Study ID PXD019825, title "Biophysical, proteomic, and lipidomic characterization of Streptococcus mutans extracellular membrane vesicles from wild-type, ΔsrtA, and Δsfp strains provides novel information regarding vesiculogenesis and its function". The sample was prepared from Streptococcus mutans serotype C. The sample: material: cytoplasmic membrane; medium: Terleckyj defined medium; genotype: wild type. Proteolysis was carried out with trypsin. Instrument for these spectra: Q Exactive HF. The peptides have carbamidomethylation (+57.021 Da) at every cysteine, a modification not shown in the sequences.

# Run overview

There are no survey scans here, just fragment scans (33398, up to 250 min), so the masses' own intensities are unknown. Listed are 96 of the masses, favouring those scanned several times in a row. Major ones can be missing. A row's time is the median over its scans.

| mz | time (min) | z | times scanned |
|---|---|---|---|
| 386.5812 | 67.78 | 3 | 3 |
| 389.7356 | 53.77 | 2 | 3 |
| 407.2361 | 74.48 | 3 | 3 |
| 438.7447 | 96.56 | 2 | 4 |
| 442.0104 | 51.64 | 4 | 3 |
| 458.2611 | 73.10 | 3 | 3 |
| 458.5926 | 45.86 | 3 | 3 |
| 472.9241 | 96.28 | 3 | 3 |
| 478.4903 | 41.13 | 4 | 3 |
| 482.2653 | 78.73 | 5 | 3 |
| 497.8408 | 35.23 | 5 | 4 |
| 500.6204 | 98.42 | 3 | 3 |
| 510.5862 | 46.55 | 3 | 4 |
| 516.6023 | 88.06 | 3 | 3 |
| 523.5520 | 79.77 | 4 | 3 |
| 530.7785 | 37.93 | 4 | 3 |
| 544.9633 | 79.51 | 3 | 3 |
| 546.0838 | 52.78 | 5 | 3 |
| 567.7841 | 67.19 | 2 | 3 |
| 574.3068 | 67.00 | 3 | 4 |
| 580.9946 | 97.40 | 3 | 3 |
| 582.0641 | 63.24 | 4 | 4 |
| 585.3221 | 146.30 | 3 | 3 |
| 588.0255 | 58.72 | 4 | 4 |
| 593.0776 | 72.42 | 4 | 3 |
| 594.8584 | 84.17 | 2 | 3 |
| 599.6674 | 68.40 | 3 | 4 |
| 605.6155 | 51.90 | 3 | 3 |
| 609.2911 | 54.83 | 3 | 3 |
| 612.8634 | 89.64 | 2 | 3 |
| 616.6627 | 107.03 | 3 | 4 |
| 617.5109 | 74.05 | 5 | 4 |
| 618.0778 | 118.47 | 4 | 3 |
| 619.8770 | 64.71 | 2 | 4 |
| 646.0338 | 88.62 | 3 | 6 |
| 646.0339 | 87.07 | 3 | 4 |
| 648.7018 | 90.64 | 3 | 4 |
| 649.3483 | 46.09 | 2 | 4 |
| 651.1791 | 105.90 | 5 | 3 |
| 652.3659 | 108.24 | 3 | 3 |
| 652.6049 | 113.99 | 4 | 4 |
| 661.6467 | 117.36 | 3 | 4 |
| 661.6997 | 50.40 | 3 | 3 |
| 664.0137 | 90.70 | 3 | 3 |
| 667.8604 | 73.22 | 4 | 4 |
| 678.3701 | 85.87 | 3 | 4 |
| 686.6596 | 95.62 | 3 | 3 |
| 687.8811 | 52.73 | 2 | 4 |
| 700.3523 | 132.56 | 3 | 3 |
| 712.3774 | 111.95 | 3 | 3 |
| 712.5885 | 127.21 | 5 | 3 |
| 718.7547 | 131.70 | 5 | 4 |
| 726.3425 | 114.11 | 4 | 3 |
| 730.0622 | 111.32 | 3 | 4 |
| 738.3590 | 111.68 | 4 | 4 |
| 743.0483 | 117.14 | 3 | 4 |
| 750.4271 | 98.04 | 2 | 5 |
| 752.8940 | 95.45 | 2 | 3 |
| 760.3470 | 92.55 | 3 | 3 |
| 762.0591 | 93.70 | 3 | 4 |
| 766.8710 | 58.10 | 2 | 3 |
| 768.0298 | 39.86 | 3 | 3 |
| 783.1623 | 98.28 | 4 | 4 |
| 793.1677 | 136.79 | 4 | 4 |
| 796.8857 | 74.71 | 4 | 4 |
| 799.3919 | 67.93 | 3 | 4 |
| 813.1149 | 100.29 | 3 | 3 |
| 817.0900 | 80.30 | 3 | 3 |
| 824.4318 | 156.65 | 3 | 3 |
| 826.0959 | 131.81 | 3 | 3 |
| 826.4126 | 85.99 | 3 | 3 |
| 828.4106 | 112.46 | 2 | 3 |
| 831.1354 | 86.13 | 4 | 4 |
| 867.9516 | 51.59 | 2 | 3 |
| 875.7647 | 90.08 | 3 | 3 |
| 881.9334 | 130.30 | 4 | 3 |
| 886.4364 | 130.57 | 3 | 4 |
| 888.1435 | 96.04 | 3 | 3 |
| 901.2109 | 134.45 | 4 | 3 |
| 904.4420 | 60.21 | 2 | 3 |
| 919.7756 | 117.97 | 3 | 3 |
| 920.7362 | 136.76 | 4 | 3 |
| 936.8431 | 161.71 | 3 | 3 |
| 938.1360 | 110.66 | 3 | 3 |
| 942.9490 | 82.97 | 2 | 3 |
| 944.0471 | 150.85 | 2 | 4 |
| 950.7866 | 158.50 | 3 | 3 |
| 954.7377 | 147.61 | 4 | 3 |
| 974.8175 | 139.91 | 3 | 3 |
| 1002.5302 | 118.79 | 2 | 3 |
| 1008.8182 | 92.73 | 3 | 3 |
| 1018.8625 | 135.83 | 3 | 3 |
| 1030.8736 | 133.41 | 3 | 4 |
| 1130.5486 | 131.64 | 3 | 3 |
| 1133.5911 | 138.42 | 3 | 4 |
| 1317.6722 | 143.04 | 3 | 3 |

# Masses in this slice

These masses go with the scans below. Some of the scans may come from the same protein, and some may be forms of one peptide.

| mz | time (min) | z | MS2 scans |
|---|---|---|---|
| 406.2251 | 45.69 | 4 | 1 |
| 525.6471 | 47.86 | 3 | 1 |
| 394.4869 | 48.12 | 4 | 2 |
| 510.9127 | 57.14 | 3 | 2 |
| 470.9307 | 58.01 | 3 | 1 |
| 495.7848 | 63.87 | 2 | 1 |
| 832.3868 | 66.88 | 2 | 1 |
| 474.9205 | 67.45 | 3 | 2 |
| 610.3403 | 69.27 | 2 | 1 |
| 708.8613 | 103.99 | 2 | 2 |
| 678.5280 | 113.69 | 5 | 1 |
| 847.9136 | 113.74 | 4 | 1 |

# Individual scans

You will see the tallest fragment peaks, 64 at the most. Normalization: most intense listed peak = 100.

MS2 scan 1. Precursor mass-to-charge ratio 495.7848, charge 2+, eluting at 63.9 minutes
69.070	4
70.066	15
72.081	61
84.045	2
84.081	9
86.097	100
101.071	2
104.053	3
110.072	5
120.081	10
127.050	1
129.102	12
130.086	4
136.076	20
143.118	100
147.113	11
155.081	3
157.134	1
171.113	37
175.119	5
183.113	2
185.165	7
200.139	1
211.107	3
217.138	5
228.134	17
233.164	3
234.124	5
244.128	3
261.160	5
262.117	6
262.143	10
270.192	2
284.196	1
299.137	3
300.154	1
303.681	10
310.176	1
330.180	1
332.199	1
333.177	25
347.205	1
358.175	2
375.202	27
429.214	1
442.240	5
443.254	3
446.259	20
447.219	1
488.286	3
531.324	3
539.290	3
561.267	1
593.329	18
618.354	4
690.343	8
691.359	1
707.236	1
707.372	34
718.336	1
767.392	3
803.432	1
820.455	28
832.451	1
Top hit: AVINFLADK (high)
Explained peaks: 72.081 [imm(V)] | 84.081 [imm(K-NH3)] | 86.097 [imm(L/I)] | 120.081 [imm(F)] | 129.102 [y1-H2O] | 130.086 [y1-NH3] | 143.118 [a2] | 147.113 [y1] | 171.113 [b2] | 200.139 [internal IN-CO] | 228.134 [internal IN] | 233.164 [internal FL-CO] | 234.124 [internal NF-CO] | 244.128 [y2-H2O] | 261.160 [internal FL] | 262.117 [internal NF] | 284.196 [b3] | 300.154 [internal LAD] | 332.199 [internal FLA] | 333.177 [y3] | 375.202 [internal INF] | 446.259 [y4] | 488.286 [internal INFL] | 593.329 [y5] | 690.343 [y6-NH3] | 707.372 [y6] | 803.432 [y7-NH3] | 820.455 [y7]

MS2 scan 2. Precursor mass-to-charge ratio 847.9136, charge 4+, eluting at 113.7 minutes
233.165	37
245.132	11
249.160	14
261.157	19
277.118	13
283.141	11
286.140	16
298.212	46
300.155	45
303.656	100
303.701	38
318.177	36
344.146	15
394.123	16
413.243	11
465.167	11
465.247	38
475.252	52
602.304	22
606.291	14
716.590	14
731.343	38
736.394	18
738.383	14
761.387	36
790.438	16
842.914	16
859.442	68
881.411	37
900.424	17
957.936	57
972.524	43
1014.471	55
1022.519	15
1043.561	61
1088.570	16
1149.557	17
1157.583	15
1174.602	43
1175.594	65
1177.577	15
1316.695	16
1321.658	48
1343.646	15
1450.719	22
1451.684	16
Top hit: LALFEEKNETWLDDYAEFMAIKEHFGNK (high)
Explained peaks: 261.157 [y2] | 277.118 [internal FE] | 298.212 [b3] | 318.177 [y3] | 344.146 [internal LDD] | 394.123 [internal DDY] | 465.247 [y4] | 602.304 [y5] | 731.343 [y6] | 761.387 [y13++] | 842.914 [y14++] | 859.442 [y7] | 900.424 [y15++] | 957.936 [y16++] | 972.524 [y8] | 1014.471 [y17++] | 1043.561 [y9] | 1157.583 [b10-H2O] | 1174.602 [y10] | 1175.594 [b10] | 1321.658 [y11] | 1343.646 [y22++] | 1450.719 [y12]

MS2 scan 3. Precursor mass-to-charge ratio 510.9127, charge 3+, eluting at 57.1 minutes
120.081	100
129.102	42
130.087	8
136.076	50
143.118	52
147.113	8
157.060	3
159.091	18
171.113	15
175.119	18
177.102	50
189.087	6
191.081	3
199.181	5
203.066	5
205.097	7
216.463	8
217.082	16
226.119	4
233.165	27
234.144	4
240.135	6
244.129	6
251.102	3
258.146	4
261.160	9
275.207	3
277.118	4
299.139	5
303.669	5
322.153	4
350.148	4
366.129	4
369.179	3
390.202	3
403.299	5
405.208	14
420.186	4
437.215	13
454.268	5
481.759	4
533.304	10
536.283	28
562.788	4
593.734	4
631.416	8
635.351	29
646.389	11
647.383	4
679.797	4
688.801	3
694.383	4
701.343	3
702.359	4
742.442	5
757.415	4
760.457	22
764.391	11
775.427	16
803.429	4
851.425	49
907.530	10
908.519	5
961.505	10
Top hit: GFSDYWEIKGNSK (high)
Explained peaks: 120.081 [imm(F)] | 129.102 [y1-H2O] | 130.087 [y1-NH3] | 136.076 [imm(Y)] | 147.113 [y1] | 159.091 [imm(W)] | 177.102 [a2] | 205.097 [b2] | 234.144 [y2] | 366.129 [internal SDY] | 405.208 [y4] | 533.304 [y5] | 562.788 [y9++] | 646.389 [y6] | 757.415 [y7-H2O] | 775.427 [y7] | 961.505 [y8]
Likely also present: GISEVVFDR (2+), giving 171.113 [b2] | 175.119 [y1] | 258.146 [b3] | 437.215 [y3] | 536.283 [y4] | 635.351 [y5] | 764.391 [y6] | 851.425 [y7]

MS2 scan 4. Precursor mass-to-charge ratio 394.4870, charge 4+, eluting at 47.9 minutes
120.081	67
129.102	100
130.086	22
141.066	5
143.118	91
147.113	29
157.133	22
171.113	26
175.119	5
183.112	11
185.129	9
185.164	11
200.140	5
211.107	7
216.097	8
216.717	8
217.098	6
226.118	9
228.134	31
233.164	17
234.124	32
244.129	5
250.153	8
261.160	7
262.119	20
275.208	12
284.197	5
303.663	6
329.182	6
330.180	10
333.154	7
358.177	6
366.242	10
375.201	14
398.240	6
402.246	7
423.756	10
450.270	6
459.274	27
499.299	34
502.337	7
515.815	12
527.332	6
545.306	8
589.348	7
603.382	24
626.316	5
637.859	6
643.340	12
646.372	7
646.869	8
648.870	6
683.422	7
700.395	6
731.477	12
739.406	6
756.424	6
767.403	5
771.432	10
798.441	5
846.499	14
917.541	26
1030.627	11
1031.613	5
Against scan 1, this peptide measures about 584.36 Da heavier. Shared peaks include that scan's b2, b3 and y1. Moved by the same mass: scan 1's y3 to 917.541 (y8 here), y4 to 1030.627 (y9 here).
Top hit: AVINFLADKTNLKK (high)
Explained peaks: 120.081 [imm(F)] | 129.102 [y1-H2O] | 130.086 [y1-NH3] | 143.118 [a2] | 147.113 [y1] | 157.133 [internal LA-CO] | 171.113 [b2] | 185.129 [internal LA] | 200.140 [internal IN-CO] | 216.097 [internal TN] | 228.134 [internal IN] | 233.164 [internal FL-CO] | 234.124 [internal NF-CO] | 244.129 [internal DK] | 261.160 [internal FL] | 262.119 [internal NF] | 275.208 [y2] | 284.197 [b3] | 329.182 [internal TNL] | 366.242 [y6++] | 375.201 [internal INF] | 398.240 [b4] | 423.756 [y7++] | 450.270 [y8-H2O++] | 459.274 [y8++] | 502.337 [y4] | 515.815 [y9++] | 545.306 [b5] | 589.348 [y10++] | 603.382 [y5] | 637.859 [y11-NH3++] | 646.372 [y11++] | 646.869 [y11++ 13C] | 731.477 [y6] | 846.499 [y7] | 917.541 [y8] | 1030.627 [y9]

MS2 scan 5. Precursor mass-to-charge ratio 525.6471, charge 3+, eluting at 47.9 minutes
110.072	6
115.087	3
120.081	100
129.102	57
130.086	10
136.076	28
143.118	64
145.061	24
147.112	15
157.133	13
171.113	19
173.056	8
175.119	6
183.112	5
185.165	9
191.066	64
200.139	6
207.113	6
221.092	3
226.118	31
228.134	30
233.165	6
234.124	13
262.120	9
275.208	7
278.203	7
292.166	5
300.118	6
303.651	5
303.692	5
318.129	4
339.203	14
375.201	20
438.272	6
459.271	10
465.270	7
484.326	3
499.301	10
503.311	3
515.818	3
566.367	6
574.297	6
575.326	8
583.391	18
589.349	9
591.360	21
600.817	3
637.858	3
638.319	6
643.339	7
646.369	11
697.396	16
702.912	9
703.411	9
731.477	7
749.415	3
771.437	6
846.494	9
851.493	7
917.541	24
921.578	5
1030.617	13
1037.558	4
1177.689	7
Same neutral mass as scan 4, at another charge and at about the same time. Recurring here: scan 4's y6, y7, y8, y8++, y9, y9++, y10++ and y11++.
Top hit: AVINFLADKTNLKK (high)
Explained peaks: 120.081 [imm(F)] | 129.102 [y1-H2O] | 130.086 [y1-NH3] | 143.118 [a2] | 147.112 [y1] | 171.113 [b2] | 275.208 [y2] | 375.201 [internal INF] | 459.271 [y8++] | 484.326 [y4-H2O] | 515.818 [y9++] | 589.349 [y10++] | 637.858 [y11-NH3++] | 646.369 [y11++] | 702.912 [y12++] | 703.411 [y12++ 13C] | 731.477 [y6] | 846.494 [y7] | 917.541 [y8] | 1030.617 [y9] | 1177.689 [y10]

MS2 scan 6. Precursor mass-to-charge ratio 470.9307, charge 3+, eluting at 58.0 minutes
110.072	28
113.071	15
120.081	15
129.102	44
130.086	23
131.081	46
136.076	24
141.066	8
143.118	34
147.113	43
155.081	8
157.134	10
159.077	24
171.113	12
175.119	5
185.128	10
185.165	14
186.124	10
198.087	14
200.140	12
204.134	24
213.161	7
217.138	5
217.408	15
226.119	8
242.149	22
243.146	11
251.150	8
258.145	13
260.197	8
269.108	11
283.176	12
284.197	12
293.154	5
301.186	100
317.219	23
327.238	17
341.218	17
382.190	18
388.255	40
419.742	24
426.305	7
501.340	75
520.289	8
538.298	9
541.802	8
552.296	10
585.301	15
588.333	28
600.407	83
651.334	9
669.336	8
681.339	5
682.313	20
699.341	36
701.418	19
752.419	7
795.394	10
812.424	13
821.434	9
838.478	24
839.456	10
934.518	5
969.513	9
Top hit: ASGILMHISSLPGK (high)
Explained peaks: 110.072 [imm(H)] | 129.102 [y1-H2O] | 130.086 [y1-NH3] | 131.081 [a2] | 141.066 [b2-H2O] | 147.113 [y1] | 159.077 [b2] | 186.124 [y2-H2O] | 198.087 [b3-H2O] | 204.134 [y2] | 242.149 [y5-H2O++] | 258.145 [internal SGI] | 283.176 [y3-H2O] | 284.197 [internal GIL] | 301.186 [y3] | 382.190 [internal LMH] | 419.742 [y8++] | 541.802 [y10++] | 588.333 [y6] | 701.418 [y7] | 838.478 [y8] | 969.513 [y9]
Likely also present: NKNLDNIVLAGIK (3+), giving 243.146 [b2] | 260.197 [y2] | 317.219 [y3] | 388.255 [y4] | 501.340 [y5] | 585.301 [b5] | 600.407 [y6] | 699.341 [b6] | 812.424 [b7]

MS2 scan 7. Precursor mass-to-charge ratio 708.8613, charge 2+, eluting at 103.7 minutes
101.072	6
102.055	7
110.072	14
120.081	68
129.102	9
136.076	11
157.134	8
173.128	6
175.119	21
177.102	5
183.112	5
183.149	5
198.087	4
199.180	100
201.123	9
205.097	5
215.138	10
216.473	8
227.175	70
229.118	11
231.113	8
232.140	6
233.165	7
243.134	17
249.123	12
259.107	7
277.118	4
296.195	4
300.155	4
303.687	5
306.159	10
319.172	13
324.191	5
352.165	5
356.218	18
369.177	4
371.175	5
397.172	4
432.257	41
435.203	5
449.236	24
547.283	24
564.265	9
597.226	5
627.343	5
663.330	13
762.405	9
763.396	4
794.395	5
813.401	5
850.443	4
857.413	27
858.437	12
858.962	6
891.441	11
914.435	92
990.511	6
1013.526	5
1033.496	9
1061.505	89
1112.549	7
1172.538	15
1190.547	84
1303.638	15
Top hit: ILEFGFYDLSGR (high)
Explained peaks: 102.055 [imm(E)] | 120.081 [imm(F)] | 136.076 [imm(Y)] | 173.128 [internal LS-CO] | 175.119 [y1] | 177.102 [internal FG-CO] | 183.112 [internal LS-H2O] | 199.180 [a2] | 201.123 [internal LS] | 205.097 [internal FG] | 215.138 [internal LE-CO] | 227.175 [b2] | 229.118 [internal DL] | 232.140 [y2] | 243.134 [internal LE] | 249.123 [internal EF-CO] | 259.107 [internal EF-H2O] | 277.118 [internal EF] | 319.172 [y3] | 352.165 [internal FGF] | 356.218 [b3] | 432.257 [y4] | 547.283 [y5] | 857.413 [y7] | 914.435 [y8] | 1061.505 [y9] | 1172.538 [y10-H2O] | 1190.547 [y10] | 1303.638 [y11]

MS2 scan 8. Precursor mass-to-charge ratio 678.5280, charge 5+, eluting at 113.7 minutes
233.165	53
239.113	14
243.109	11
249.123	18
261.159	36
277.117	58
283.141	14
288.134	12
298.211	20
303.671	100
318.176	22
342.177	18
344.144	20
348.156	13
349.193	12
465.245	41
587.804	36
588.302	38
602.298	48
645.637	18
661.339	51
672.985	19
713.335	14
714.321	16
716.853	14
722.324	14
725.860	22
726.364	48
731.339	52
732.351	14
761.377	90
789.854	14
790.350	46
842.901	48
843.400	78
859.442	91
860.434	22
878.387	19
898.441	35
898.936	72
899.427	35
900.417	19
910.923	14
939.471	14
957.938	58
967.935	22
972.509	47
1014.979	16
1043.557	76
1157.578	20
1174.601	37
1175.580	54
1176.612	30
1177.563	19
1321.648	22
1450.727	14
Same neutral mass as scan 2, at another charge and at about the same time. The peaks in common include that scan's y9, y10, y11, y12, y13++, y14++, y15++ and y16++.
Top hit: LALFEEKNETWLDDYAEFMAIKEHFGNK (high)
Explained peaks: 249.123 [internal FE-CO] | 261.159 [y2] | 277.117 [internal FE] | 288.134 [internal TW] | 298.211 [b3] | 318.176 [y3] | 344.144 [internal LDD] | 348.156 [internal AEF] | 465.245 [y4] | 587.804 [y10++] | 588.302 [b10++] | 602.298 [y5] | 661.339 [y11++] | 713.335 [y6-H2O] | 714.321 [y6-NH3] | 716.853 [y12-H2O++] | 725.860 [y12++] | 731.339 [y6] | 761.377 [y13++] | 842.901 [y14++] | 843.400 [y14++ 13C] | 859.442 [y7] | 900.417 [y15++] | 957.938 [y16++] | 972.509 [y8] | 1043.557 [y9] | 1157.578 [b10-H2O] | 1174.601 [y10] | 1175.580 [b10] | 1321.648 [y11] | 1450.727 [y12]

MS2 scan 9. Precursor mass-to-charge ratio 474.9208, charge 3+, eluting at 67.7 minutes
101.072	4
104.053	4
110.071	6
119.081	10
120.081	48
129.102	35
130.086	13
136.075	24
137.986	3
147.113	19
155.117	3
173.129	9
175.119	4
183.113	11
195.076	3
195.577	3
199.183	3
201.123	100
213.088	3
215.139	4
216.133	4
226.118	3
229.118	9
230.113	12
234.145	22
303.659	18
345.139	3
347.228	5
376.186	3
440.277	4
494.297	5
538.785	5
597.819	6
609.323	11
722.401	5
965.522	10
Top hit: DLTQDKIDFLSK (high)
Explained peaks: 101.072 [imm(Q)] | 120.081 [imm(F)] | 129.102 [y1-H2O] | 130.086 [y1-NH3] | 147.113 [y1] | 201.123 [a2] | 215.139 [internal LT] | 216.133 [y2-H2O] | 229.118 [b2] | 230.113 [internal TQ] | 234.145 [y2] | 345.139 [internal TQD] | 347.228 [y3] | 376.186 [internal IDF] | 494.297 [y4] | 538.785 [y9-NH3++] | 597.819 [y10++] | 609.323 [y5] | 722.401 [y6] | 965.522 [y8]

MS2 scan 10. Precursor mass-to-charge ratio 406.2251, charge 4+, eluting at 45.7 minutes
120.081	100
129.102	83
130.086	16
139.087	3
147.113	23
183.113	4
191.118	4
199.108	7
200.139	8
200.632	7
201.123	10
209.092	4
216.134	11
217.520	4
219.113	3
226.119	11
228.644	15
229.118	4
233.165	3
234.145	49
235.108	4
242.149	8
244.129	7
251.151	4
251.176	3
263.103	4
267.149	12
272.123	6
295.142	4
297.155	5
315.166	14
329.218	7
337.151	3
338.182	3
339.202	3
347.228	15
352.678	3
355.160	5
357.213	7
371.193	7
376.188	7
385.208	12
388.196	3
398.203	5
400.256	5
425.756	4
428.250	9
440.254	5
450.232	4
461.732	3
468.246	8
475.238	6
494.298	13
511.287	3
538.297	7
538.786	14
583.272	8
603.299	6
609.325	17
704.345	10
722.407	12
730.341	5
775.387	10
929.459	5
Compared with scan 9, this peptide measures about 199.13 Da heavier. The peaks in common include scan 9's y1, y2, y3, y4, y5 and y6. Shifted by that mass: that scan's b2 to 428.250 (b4 here).
Top hit: AKDLTQDKIDFLSK (high)
Explained peaks: 120.081 [imm(F)] | 129.102 [y1-H2O] | 130.086 [y1-NH3] | 147.113 [y1] | 183.113 [b2-NH3] | 200.139 [b2] | 201.123 [internal LS] | 216.134 [y2-H2O] | 229.118 [internal DL] | 234.145 [y2] | 235.108 [internal DF-CO] | 244.129 [internal KD] | 263.103 [internal DF] | 297.155 [b3-H2O] | 315.166 [b3] | 329.218 [y3-H2O] | 347.228 [y3] | 357.213 [internal KDL] | 376.188 [internal IDF] | 400.256 [a4] | 425.756 [y7++] | 428.250 [b4] | 494.298 [y4] | 511.287 [b5-H2O] | 538.297 [y9-H2O++] | 538.786 [y9-NH3++] | 609.325 [y5] | 722.407 [y6]
Likely also present: FFFATQHYR (3+), giving 295.142 [b2] | 338.182 [y2] | 475.238 [y3] | 603.299 [y4] | 704.345 [y5] | 775.387 [y6]

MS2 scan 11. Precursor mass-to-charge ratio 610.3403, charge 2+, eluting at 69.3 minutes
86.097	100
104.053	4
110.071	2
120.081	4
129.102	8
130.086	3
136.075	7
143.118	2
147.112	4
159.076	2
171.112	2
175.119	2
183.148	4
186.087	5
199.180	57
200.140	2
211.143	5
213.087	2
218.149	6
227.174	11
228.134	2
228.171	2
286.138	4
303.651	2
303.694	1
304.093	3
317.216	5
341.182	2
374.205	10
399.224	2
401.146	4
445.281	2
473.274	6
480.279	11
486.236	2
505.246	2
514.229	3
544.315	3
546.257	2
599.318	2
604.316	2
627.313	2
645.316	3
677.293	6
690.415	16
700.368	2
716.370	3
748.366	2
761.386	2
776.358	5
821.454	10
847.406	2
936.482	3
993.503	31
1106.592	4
Top hit: IIGDMPIYVAK (high)
Explained peaks: 86.097 [imm(L/I)] | 104.053 [imm(M)] | 129.102 [y1-H2O] | 130.086 [y1-NH3] | 136.075 [imm(Y)] | 143.118 [internal IG-CO] | 147.112 [y1] | 171.112 [internal IG] | 183.148 [internal PI-CO] | 199.180 [a2] | 200.140 [y2-H2O] | 211.143 [internal PI] | 218.149 [y2] | 227.174 [b2] | 286.138 [internal IGD] | 304.093 [internal GDM] | 317.216 [y3] | 374.205 [internal PIY] | 399.224 [b4] | 401.146 [internal GDMP] | 473.274 [internal PIYV] | 480.279 [y4] | 505.246 [internal MPIY] | 599.318 [a6] | 627.313 [b6] | 690.415 [y6] | 821.454 [y7] | 936.482 [y8] | 993.503 [y9] | 1106.592 [y10]

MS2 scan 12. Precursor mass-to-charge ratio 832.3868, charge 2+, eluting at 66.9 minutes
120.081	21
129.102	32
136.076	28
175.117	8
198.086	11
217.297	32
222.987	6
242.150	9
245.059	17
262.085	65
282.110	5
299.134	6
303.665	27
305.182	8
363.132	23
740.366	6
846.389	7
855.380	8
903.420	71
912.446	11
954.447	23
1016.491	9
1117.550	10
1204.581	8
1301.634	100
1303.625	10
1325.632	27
Top hit: M[Oxidation]NTPSTIGGNWQWR (high)
Explained peaks: 175.117 [y1] | 198.086 [b2-CH4SO] | 245.059 [b2-NH3] | 262.085 [b2] | 299.134 [b3-CH4SO] | 363.132 [b3] | 903.420 [y7] | 1117.550 [y9] | 1204.581 [y10] | 1301.634 [y11]

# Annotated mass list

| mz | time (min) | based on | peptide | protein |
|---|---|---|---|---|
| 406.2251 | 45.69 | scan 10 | AKDLTQDKIDFLSK | malQ (or a close relative) |
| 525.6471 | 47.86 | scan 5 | AVINFLADKTNLKK | malQ |
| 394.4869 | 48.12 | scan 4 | AVINFLADKTNLKK | malQ |
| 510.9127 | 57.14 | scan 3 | GFSDYWEIKGNSK | malQ |
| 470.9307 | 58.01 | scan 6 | ASGILMHISSLPGK | malQ |
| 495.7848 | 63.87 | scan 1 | AVINFLADK | malQ |
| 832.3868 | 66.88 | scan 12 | M[Oxidation]NTPSTIGGNWQWR | malQ |
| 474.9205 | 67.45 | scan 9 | DLTQDKIDFLSK | malQ (or a close relative) |
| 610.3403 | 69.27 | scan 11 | IIGDMPIYVAK | malQ |
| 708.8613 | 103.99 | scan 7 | ILEFGFYDLSGR | malQ |
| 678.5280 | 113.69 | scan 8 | LALFEEKNETWLDDYAEFMAIKEHFGNK | malQ |
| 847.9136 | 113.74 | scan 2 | LALFEEKNETWLDDYAEFMAIKEHFGNK | malQ |

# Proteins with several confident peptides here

- Scans 1, 2, 3, 4, 5, 6, 7, 8, 9, 10, 11 and 12: 10 peptides of 4-alpha-glucanotransferase (malQ, Q8DT30). These scans cover residues 5-18, 115-156, 213-223, 300-312, 366-377, 460-473 and 476-489 of its 509 residues. 2 of the peptides could also come from a close relative.